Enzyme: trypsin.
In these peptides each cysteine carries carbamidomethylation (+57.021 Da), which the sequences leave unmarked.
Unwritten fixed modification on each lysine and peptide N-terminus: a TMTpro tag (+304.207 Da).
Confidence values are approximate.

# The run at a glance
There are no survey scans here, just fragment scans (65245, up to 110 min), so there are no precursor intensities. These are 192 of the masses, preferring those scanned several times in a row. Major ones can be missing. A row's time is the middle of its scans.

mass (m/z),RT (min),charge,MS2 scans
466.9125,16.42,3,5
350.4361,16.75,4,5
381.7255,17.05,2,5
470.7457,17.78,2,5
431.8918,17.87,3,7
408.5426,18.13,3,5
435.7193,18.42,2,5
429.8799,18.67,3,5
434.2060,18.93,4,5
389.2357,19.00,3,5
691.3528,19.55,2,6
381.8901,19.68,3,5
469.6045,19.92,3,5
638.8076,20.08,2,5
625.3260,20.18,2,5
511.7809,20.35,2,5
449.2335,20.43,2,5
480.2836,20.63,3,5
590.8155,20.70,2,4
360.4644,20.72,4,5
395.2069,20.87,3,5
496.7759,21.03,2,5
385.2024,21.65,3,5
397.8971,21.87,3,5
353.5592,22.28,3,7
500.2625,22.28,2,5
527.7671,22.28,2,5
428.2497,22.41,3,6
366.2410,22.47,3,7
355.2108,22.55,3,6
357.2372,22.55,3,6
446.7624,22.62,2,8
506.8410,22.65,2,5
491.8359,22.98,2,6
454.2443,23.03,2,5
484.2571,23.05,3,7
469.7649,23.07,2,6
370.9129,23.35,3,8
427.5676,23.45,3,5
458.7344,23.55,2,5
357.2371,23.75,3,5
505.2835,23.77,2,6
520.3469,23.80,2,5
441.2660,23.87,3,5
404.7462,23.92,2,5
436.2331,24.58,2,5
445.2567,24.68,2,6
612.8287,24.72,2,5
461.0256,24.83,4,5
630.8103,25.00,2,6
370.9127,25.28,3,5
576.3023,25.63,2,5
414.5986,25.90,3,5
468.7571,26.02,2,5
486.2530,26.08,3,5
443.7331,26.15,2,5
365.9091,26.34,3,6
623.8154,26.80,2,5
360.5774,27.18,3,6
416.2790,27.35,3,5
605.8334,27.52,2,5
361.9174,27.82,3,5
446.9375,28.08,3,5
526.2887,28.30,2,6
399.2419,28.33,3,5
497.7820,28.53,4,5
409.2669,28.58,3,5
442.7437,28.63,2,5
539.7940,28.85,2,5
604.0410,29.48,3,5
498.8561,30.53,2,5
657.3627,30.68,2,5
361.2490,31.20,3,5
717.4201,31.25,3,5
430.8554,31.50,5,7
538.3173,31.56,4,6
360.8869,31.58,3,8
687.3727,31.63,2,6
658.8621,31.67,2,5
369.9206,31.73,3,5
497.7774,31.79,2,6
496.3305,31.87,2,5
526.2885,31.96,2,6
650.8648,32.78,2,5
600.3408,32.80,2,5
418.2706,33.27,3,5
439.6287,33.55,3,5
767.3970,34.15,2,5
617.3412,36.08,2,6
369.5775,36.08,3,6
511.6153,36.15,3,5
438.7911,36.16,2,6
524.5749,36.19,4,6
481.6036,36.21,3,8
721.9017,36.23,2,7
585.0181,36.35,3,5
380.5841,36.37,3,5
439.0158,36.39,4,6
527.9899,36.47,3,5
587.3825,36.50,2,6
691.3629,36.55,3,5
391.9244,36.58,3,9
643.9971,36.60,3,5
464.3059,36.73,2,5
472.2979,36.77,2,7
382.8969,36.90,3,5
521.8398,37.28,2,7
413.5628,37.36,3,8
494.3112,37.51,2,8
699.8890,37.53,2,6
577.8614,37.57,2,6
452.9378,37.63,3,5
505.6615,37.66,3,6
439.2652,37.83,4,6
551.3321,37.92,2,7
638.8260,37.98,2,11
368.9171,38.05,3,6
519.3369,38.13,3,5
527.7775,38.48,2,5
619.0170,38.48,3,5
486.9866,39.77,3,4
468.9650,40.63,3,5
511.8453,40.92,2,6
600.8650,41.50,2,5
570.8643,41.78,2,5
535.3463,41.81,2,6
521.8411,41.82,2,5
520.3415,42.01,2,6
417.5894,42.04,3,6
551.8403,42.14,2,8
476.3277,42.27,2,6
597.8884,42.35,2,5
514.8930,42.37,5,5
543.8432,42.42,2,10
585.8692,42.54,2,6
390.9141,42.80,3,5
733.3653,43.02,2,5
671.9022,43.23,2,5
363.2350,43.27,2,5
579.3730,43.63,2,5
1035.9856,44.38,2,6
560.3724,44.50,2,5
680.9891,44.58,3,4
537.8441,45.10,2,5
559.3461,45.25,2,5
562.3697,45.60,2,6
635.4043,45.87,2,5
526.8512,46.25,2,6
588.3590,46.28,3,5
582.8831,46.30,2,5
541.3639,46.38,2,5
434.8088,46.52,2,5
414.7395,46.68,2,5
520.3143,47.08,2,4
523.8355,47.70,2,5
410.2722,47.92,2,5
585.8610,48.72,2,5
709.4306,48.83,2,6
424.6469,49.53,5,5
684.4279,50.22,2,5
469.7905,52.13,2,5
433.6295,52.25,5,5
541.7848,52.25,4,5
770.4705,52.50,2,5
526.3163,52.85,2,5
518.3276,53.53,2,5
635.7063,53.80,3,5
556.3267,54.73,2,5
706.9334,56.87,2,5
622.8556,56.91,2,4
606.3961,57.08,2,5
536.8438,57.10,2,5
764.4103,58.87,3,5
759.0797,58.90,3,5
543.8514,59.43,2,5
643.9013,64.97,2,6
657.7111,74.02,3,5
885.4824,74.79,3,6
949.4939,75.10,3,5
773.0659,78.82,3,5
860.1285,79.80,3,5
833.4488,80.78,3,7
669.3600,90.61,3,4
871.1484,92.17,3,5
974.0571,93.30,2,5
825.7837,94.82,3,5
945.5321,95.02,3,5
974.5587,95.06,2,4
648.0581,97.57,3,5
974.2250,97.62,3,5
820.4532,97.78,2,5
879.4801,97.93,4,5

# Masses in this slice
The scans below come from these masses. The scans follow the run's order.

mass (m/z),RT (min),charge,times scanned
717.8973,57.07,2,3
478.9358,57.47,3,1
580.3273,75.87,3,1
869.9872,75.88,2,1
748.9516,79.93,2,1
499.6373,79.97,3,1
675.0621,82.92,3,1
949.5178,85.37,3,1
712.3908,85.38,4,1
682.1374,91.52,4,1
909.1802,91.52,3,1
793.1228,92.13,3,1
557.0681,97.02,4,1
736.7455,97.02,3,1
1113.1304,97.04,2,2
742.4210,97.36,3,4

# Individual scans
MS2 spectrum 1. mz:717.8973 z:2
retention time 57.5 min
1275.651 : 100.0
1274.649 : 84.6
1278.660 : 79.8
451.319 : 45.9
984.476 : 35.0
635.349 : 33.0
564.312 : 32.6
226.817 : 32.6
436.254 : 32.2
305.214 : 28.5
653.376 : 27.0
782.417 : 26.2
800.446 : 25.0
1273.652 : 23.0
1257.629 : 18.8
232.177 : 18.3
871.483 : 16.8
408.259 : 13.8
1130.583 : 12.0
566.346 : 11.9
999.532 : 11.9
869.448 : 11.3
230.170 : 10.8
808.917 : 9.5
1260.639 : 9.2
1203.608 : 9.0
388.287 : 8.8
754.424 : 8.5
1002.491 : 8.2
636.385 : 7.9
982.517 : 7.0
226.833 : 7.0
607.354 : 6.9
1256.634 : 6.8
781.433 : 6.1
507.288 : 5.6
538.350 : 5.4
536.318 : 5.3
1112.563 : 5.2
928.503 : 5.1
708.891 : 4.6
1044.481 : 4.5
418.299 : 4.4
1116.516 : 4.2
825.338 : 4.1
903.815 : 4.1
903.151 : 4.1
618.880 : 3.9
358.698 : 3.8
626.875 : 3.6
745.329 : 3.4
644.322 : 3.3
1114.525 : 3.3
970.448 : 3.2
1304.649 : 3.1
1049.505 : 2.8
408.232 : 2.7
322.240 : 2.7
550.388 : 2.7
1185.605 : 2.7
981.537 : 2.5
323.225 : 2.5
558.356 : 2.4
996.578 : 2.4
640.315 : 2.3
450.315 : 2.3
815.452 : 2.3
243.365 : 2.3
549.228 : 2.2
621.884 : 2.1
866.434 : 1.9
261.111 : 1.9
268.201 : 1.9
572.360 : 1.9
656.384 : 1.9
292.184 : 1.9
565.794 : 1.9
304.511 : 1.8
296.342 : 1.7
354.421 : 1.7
What each peak is:
  305.214 whole tag
  408.259 a1
  436.254 b1
  451.319 y1
  536.318 a2
  564.312 b2
  566.346 y2
  607.354 a3
  635.349 b3
  653.376 y3
  708.891 precursor-H2O++
  754.424 a4
  782.417 b4
  800.446 y4
  869.448 b5
  871.483 y5
  981.537 y6-H2O
  982.517 y6-NH3
  984.476 b6
  999.532 y6
Best hit: MQAFSDK
How sure: secure, 99%

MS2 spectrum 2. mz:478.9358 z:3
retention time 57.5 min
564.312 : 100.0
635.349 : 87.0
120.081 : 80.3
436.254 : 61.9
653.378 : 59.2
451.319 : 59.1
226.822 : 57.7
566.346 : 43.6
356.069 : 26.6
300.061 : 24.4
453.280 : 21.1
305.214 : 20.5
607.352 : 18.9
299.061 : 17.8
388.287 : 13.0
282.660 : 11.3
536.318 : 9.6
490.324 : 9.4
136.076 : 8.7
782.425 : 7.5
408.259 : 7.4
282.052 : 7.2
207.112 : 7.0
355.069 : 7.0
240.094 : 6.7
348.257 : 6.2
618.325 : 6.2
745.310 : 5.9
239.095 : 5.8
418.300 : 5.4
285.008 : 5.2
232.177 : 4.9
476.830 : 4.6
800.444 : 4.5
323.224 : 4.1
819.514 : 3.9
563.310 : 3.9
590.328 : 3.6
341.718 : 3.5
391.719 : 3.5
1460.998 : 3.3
Same neutral mass as scan 1, at another charge and at about the same time. Recurring here: that scan's b1, b2, b3, y1, y2, y3 and y4.
What each peak is:
  120.081 immonium F
  305.214 whole tag
  391.719 y4-H2O++
  408.259 a1
  436.254 b1
  451.319 y1
  536.318 a2
  564.312 b2
  566.346 y2
  607.352 a3
  618.325 b3-NH3
  635.349 b3
  653.378 y3
  800.444 y4
Best hit: MQAFSDK
How sure: secure, 99%

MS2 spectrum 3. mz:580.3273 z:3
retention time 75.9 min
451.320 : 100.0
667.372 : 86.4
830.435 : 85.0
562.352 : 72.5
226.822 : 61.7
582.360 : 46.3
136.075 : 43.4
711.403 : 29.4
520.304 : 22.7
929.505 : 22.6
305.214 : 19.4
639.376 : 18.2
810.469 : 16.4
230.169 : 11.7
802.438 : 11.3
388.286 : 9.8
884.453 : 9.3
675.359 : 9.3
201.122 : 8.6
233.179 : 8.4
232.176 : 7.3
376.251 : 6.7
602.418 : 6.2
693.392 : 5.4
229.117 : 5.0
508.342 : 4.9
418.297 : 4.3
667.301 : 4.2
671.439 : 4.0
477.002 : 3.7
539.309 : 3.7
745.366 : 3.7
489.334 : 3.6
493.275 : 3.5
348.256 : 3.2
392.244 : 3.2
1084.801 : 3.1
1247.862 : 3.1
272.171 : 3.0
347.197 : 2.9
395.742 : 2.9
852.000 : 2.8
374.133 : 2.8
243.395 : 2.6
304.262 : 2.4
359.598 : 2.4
What each peak is:
  136.075 immonium Y
  201.122 VE-CO internal
  229.117 VE internal
  305.214 whole tag
  347.197 y3-H2O++
  348.256 a1
  376.251 b1
  451.320 y1
  520.304 b3
  582.360 y2
  639.376 a4
  667.372 b4
  693.392 y3-H2O
  711.403 y3
  802.438 a5
  810.469 y4
  830.435 b5
  929.505 b6
Best hit: ASGFYVVEMK
How sure: secure, 99%

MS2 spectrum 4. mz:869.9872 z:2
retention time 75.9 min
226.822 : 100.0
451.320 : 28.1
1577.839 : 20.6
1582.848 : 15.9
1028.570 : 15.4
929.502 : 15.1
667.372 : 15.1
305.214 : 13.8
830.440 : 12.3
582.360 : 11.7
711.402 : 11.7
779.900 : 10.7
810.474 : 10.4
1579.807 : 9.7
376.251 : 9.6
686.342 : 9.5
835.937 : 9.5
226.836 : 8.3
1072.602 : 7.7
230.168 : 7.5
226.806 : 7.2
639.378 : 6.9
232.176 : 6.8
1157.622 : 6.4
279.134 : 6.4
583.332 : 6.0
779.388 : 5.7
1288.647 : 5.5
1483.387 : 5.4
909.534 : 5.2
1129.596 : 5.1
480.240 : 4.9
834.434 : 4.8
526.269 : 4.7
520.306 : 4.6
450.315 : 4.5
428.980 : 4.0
Same neutral mass as scan 3, in a different charge state and at about the same time. The peaks in common include that scan's b3, b4, b5, b6, y1, y2, y3 and y4.
What each peak is:
  305.214 whole tag
  376.251 b1
  451.320 y1
  520.306 b3
  582.360 y2
  639.378 a4
  667.372 b4
  711.402 y3
  810.474 y4
  830.440 b5
  909.534 y5
  929.502 b6
  1028.570 b7
  1072.602 y6
  1157.622 b8
  1288.647 b9
Best hit: ASGFYVVEMK
How sure: secure, 99%

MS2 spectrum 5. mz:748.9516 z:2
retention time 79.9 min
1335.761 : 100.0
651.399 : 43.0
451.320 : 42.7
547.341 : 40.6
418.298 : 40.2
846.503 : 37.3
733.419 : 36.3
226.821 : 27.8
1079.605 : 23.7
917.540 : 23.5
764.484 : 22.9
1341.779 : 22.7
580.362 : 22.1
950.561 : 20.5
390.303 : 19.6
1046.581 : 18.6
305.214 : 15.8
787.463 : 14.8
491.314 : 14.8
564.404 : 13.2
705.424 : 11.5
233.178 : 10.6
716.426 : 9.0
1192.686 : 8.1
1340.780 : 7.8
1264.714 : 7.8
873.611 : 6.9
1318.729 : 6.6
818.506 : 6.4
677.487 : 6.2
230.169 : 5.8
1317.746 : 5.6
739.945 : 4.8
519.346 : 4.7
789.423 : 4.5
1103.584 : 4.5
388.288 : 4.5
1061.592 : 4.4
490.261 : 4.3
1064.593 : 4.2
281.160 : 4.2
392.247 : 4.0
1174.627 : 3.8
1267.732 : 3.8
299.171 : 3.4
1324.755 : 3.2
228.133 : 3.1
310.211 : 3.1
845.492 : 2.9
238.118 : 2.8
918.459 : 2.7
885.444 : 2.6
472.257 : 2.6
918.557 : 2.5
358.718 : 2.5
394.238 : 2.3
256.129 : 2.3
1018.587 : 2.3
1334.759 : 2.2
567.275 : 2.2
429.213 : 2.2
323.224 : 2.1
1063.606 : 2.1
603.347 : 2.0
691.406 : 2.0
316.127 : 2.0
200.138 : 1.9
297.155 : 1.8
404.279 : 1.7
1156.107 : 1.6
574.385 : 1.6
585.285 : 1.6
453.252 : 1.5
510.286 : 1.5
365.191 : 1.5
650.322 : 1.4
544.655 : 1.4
What each peak is:
  305.214 whole tag
  316.127 EW internal
  390.303 a1
  418.298 b1
  429.213 EWL internal
  451.320 y1
  519.346 a2
  547.341 b2
  580.362 y2
  651.399 y3
  705.424 a3
  733.419 b3
  739.945 precursor-H2O++
  764.484 y4
  818.506 a4
  846.503 b4
  917.540 b5
  950.561 y5
  1018.587 a6
  1046.581 b6
  1061.592 y6-H2O
  1079.605 y6
Best hit: IEWLAEK
How sure: uncertain, 50%
Also possible: LEWLAEK (uncertain, 50%)
The sequence fits with Ile and with Leu.
Looks chimeric with: SVPQAPASLTDPVILK, 3+, precursor 748.79. Ions: b2 491.314, y2 564.404, y3 677.487, b4 716.426, b5 787.463, y5 873.611

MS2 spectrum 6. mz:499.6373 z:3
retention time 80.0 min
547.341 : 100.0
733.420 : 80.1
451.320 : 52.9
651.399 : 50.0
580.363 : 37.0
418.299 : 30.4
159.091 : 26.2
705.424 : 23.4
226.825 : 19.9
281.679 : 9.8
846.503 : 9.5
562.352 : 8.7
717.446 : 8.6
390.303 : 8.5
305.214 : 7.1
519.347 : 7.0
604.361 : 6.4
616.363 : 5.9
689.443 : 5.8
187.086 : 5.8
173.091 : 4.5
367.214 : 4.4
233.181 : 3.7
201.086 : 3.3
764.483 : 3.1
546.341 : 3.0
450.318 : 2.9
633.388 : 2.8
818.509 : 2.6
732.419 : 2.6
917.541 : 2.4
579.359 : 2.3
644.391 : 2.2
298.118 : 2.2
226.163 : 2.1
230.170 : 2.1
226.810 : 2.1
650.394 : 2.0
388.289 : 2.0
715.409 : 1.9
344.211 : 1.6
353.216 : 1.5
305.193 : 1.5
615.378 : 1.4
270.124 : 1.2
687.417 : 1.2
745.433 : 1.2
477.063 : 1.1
What each peak is:
  159.091 immonium W
  173.091 AE-CO internal
  201.086 AE internal
  226.163 y1++
  281.679 y2-H2O++
  305.214 whole tag
  390.303 a1
  418.299 b1
  451.320 y1
  519.347 a2
  547.341 b2
  562.352 y2-H2O
  580.363 y2
  633.388 y3-H2O
  651.399 y3
  705.424 a3
  715.409 b3-H2O
  733.420 b3
  764.483 y4
  818.509 a4
  846.503 b4
  917.541 b5
Best hit: IEWLAEK
How sure: uncertain, 50%
Also possible: LEWLAEK (uncertain, 50%)
The sequence fits with Ile and with Leu.

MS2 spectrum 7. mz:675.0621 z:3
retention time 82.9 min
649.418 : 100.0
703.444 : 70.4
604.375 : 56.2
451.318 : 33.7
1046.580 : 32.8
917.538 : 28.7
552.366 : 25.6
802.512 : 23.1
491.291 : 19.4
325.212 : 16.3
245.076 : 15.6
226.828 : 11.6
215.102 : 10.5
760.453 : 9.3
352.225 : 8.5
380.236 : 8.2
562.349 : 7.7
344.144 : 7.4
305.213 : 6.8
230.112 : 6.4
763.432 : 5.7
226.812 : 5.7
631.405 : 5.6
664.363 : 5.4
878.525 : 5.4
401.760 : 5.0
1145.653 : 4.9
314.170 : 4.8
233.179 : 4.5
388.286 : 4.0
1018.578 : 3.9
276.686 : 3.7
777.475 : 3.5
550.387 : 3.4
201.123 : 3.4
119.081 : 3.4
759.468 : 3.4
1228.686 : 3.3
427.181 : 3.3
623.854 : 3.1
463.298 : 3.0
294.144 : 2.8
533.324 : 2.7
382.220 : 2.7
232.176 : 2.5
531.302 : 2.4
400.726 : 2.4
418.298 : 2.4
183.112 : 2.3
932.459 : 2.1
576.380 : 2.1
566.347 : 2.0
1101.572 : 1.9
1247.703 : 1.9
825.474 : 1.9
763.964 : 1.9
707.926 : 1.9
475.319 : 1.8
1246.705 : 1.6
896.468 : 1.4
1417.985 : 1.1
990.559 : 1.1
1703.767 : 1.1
What each peak is:
  183.112 VT-H2O internal
  201.123 VT internal
  215.102 VD internal
  230.112 TQ internal
  245.076 DE internal
  276.686 y2++
  305.213 whole tag
  314.170 VVD internal
  325.212 y3++
  344.144 VDE internal
  380.236 y4-H2O++
  451.318 y1
  463.298 a1
  491.291 b1
  552.366 y2
  576.380 a2
  604.375 b2
  631.405 y3-H2O
  649.418 y3
  703.444 b3
  759.468 y4-H2O
  760.453 y4-NH3
  777.475 y4
  802.512 b4
  878.525 y5
  917.538 b5
  1018.578 a6
  1046.580 b6
  1145.653 b7
  1228.686 b8-H2O
  1246.705 b8
  1247.703 b8 isotope
Best hit: WLVVDEVTQPTK
How sure: secure, 99%

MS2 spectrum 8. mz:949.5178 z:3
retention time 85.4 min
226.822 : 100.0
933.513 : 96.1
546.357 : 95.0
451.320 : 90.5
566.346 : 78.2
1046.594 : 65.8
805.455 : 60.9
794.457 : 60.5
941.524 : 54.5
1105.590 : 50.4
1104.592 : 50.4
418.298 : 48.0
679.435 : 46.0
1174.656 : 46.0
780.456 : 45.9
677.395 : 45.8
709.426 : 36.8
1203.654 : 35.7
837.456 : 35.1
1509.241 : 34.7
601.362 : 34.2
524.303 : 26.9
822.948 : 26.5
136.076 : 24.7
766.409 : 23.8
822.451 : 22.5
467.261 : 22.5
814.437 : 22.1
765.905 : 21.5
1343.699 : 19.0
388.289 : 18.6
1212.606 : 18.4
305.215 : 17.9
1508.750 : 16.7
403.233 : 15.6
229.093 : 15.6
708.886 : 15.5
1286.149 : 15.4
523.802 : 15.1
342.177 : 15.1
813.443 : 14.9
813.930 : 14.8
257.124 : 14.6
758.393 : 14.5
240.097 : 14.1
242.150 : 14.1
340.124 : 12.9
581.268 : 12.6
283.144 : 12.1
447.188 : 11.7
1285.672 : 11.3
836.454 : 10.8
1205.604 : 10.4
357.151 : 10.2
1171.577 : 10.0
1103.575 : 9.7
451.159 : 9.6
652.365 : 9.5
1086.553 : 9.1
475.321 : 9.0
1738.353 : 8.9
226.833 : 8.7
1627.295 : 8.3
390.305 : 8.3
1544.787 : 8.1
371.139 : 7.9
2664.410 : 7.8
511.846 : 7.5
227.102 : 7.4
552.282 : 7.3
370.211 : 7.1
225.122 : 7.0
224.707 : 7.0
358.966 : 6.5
What each peak is:
  136.076 immonium Y
  229.093 NN internal
  242.150 QL internal
  257.124 QQ internal
  305.215 whole tag
  342.177 NNI internal
  357.151 QNN internal
  370.211 QQL internal
  390.305 a1
  418.298 b1
  451.320 y1
  546.357 b2
  566.346 y2
  677.395 b3
  679.435 y3
  794.457 y4
  805.455 b4
  933.513 b5
  941.524 y5
  1046.594 b6
  1104.592 y6
  1105.590 y6 isotope
  1174.656 b7
  1203.654 y7
Best hit: LQMQQLQQNNIVYFDLDK
How sure: secure, 99%

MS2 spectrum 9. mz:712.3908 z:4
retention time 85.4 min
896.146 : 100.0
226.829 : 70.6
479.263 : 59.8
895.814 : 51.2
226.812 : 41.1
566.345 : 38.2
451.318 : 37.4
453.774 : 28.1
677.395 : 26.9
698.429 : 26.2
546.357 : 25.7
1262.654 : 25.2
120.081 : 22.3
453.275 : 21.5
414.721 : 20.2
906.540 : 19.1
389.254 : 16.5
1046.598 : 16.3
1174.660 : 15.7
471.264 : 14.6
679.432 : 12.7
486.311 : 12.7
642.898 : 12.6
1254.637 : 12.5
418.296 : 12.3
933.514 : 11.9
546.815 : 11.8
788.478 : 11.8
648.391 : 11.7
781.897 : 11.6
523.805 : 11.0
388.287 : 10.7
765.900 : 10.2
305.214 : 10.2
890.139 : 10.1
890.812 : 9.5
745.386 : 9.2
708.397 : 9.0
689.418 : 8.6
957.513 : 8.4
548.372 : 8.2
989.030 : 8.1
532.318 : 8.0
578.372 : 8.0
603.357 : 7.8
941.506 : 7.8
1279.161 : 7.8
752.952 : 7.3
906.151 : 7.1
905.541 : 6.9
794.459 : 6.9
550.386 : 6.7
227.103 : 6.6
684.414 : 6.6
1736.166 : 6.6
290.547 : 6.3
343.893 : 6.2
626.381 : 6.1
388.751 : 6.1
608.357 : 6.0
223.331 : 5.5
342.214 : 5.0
The same neutral mass as scan 8, in a different charge state and at about the same time. Recurring here: scan 8's b3, b5, b6, b7, y1, y2, y3 and y4.
What each peak is:
  120.081 immonium F
  305.214 whole tag
  418.296 b1
  451.318 y1
  471.264 y5++
  546.357 b2
  566.345 y2
  677.395 b3
  679.432 y3
  794.459 y4
  933.514 b5
  957.513 y13++
  1046.598 b6
  1174.660 b7
Best hit: LQMQQLQQNNIVYFDLDK
How sure: secure, 99%

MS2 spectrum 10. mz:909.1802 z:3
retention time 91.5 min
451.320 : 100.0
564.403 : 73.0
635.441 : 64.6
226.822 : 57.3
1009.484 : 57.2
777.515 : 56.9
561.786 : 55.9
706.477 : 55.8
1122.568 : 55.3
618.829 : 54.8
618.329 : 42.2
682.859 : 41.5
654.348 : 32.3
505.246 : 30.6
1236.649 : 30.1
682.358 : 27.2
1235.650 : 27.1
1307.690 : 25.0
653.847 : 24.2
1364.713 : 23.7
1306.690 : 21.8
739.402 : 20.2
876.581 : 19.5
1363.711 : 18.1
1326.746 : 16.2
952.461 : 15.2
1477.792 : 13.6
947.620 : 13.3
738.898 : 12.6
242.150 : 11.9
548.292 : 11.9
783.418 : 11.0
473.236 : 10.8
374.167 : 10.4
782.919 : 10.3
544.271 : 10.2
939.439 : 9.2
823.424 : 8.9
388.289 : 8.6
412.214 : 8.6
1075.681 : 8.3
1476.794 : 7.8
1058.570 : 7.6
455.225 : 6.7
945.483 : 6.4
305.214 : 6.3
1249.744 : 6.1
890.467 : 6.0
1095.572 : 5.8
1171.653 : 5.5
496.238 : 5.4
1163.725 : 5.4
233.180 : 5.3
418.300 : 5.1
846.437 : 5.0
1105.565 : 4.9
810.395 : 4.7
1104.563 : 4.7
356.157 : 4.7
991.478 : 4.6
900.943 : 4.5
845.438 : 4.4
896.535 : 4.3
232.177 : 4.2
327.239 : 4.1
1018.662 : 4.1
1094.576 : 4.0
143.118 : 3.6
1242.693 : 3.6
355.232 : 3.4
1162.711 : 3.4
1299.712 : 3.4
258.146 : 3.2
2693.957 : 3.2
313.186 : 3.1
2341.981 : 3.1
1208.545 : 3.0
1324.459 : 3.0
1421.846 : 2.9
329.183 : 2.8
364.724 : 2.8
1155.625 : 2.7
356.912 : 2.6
What each peak is:
  242.150 LAG internal
  258.146 GIS internal
  305.214 whole tag
  313.186 AAVA internal
  329.183 AGIS internal
  355.232 GILA internal
  418.300 b1
  451.320 y1
  564.403 y2
  635.441 y3
  706.477 y4
  777.515 y5
  823.424 b4
  876.581 y6
  945.483 b6-CH4SO
  947.620 y7
  952.461 b5
  991.478 b6-H2O
  1009.484 b6
  1018.662 y8
  1058.570 b7-CH4SO
  1075.681 y9
  1094.576 a7
  1104.563 b7-H2O
  1105.565 b7-H2O isotope
  1122.568 b7
  1162.711 y10
  1171.653 b8-CH4SO
  1235.650 b8
  1236.649 b8 isotope
  1242.693 b9-CH4SO
  1249.744 y11
  1299.712 b10-CH4SO
  1306.690 b9
  1307.690 b9 isotope
  1363.711 b10
  1364.713 b10 isotope
  1476.794 b11
  1477.792 b11 isotope
Best hit: LM(ox)EEEGILAGISSGAAVAAALK
How sure: secure, 99%

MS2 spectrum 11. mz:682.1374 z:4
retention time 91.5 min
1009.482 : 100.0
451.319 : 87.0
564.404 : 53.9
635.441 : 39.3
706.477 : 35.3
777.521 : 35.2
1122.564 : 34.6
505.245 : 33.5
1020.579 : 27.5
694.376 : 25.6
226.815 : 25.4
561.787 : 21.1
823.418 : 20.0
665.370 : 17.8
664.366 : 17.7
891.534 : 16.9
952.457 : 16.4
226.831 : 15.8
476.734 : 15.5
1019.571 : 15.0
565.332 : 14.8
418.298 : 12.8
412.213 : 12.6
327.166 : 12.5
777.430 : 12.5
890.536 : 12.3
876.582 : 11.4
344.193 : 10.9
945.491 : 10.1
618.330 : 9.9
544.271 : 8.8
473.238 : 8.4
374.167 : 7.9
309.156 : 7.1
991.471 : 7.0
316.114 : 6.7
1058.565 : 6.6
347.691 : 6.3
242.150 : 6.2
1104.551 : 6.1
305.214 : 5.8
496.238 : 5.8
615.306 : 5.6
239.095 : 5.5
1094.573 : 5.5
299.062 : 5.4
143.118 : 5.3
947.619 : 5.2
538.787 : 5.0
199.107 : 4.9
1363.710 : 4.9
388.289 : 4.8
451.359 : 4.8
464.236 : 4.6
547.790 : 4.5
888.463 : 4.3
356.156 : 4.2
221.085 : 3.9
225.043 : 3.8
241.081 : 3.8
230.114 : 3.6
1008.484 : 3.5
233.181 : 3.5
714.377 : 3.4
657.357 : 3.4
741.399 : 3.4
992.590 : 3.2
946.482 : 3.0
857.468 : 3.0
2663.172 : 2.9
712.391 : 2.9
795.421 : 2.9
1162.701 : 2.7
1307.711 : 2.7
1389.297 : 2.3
The same neutral mass as scan 10, in a different charge state and at about the same time. The peaks in common include scan 10's y1, y2, y3, y4, y5, y6, y7 and y10.
What each peak is:
  242.150 LAG internal
  305.214 whole tag
  316.114 EEG internal
  418.298 b1
  451.319 y1
  564.404 y2
  565.332 b2
  635.441 y3
  694.376 b3
  706.477 y4
  777.521 y5
  795.421 a4
  823.418 b4
  876.582 y6
  888.463 b5-CH4SO
  947.619 y7
  952.457 b5
  991.471 b6-H2O
  1009.482 b6
  1058.565 b7-CH4SO
  1094.573 a7
  1104.551 b7-H2O
  1122.564 b7
  1162.701 y10
  1363.710 b10
Best hit: LM(ox)EEEGILAGISSGAAVAAALK
How sure: secure, 99%

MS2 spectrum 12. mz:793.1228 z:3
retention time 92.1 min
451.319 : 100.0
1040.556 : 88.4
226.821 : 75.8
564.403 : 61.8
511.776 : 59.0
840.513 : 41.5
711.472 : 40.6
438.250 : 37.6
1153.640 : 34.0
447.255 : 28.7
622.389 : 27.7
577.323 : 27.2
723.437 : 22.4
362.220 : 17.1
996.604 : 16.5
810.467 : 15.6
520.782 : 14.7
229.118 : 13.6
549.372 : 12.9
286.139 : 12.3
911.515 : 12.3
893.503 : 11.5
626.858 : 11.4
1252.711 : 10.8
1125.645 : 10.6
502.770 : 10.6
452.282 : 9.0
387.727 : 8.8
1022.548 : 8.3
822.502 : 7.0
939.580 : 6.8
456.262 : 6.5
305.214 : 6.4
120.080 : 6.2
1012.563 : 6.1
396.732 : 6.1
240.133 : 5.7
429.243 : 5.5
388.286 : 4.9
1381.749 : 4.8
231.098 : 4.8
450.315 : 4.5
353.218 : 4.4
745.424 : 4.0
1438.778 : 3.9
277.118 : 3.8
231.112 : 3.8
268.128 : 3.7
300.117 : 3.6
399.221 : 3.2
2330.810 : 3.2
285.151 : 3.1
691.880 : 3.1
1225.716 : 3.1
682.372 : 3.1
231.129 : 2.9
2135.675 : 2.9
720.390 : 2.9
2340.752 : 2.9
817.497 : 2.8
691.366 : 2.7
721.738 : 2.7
What each peak is:
  120.080 immonium F
  229.118 VE internal
  231.098 TE internal
  268.128 VEG-H2O internal
  277.118 EF internal
  286.139 VEG internal
  305.214 whole tag
  399.221 IVEG internal
  451.319 y1
  452.282 b1
  564.403 y2
  622.389 b3
  711.472 y3
  723.437 b4
  810.467 b5
  822.502 y4-H2O
  840.513 y4
  893.503 b6-H2O
  911.515 b6
  939.580 y5
  996.604 y6
  1012.563 a7
  1022.548 b7-H2O
  1040.556 b7
  1125.645 y7
  1153.640 b8
  1252.711 b9
  1381.749 b10
  1438.778 b11
Best hit: FGLTSTEIVEGVEFLK
How sure: secure, 99%

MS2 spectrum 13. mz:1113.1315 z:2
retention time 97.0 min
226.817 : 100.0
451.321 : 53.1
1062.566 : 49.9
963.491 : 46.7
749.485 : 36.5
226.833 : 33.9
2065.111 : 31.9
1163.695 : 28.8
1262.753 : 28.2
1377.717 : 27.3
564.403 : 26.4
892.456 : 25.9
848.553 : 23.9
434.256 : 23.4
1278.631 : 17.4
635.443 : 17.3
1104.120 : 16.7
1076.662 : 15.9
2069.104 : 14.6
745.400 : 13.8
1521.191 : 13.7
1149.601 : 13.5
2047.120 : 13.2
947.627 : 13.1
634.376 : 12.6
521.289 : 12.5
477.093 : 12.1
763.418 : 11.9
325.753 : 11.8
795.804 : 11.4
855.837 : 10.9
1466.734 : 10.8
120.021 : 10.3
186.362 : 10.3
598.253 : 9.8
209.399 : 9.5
What each peak is:
  434.256 b1
  451.321 y1
  521.289 b2
  564.403 y2
  634.376 b3
  635.443 y3
  745.400 b4-H2O
  749.485 y4
  763.418 b4
  848.553 y5
  892.456 b5
  947.627 y6
  963.491 b6
  1062.566 b7
  1076.662 y7
  1104.120 precursor-H2O++
  1149.601 b8
  1163.695 y8
  1262.753 y9
  1278.631 b9
  1377.717 b10
Best hit: ESIEEAVSEVVNALK
How sure: secure, 99%

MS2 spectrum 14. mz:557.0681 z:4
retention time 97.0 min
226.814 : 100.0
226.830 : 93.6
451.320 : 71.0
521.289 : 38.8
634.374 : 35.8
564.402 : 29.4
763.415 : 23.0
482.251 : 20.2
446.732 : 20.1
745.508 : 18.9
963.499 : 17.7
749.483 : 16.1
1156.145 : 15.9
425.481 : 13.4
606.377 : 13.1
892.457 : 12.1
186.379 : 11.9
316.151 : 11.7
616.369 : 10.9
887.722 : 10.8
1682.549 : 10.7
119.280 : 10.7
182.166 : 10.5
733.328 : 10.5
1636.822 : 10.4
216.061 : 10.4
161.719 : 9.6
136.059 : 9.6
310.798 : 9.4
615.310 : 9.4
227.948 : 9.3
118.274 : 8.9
Same neutral mass as scan 13, at another charge and at about the same time. The peaks in common include that scan's b2, b3, b4, b5, b6, y1, y2 and y4.
What each peak is:
  316.151 VSE internal
  451.320 y1
  521.289 b2
  564.402 y2
  606.377 a3
  634.374 b3
  749.483 y4
  763.415 b4
  892.457 b5
  963.499 b6
Best hit: ESIEEAVSEVVNALK
How sure: secure, 99%

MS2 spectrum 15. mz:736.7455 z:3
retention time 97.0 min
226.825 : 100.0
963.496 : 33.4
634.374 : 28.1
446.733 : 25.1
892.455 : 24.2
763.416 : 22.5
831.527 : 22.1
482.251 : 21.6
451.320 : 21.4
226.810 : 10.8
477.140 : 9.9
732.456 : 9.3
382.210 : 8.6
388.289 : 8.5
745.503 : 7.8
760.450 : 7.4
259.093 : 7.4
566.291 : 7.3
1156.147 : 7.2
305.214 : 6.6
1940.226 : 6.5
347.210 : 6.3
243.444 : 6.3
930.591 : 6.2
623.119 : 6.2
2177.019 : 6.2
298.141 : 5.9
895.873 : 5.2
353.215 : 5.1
Relative to scan 14, the neutral mass is about 17.03 Da lighter. The peaks in common include scan 14's b3, b4, b5, b6 and y1. Shifted by that mass: that scan's y4 to 732.456.
What each peak is:
  305.214 whole tag
  451.320 y1
  634.374 b3
  732.456 y4
  763.416 b4
  831.527 y5
  892.455 b5
  930.591 y6
  963.496 b6
Best hit: ESIEEAVSEVVN(-nh3)ALK
How sure: favoured, 70%

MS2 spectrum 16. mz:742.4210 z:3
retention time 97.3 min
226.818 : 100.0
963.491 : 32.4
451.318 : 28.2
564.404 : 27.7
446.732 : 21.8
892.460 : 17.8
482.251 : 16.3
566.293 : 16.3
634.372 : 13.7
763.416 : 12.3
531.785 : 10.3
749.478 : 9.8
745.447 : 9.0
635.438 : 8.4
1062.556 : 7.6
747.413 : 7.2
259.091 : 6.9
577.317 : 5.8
Same neutral mass as scan 14, in a different charge state and at about the same time. Recurring here: that scan's b3, b4, b5, b6, y1, y2 and y4.
What each peak is:
  259.091 EE internal
  451.318 y1
  564.404 y2
  634.372 b3
  635.438 y3
  749.478 y4
  763.416 b4
  892.460 b5
  963.491 b6
  1062.556 b7
Best hit: ESIEEAVSEVVNALK
How sure: secure, 99%

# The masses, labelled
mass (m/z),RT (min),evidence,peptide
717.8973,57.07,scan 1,MQAFSDK
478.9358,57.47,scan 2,MQAFSDK
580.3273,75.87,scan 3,ASGFYVVEMK
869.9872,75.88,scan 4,ASGFYVVEMK
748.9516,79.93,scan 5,IEWLAEK (I or L uncertain)
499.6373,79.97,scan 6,IEWLAEK (I or L uncertain)
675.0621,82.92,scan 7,WLVVDEVTQPTK
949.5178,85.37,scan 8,LQMQQLQQNNIVYFDLDK
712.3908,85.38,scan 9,LQMQQLQQNNIVYFDLDK
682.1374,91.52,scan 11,LM(ox)EEEGILAGISSGAAVAAALK
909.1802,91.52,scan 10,LM(ox)EEEGILAGISSGAAVAAALK
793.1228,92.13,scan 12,FGLTSTEIVEGVEFLK
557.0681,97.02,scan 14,ESIEEAVSEVVNALK
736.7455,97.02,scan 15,ESIEEAVSEVVN(-nh3)ALK (uncertain)
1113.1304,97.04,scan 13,ESIEEAVSEVVNALK
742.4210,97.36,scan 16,ESIEEAVSEVVNALK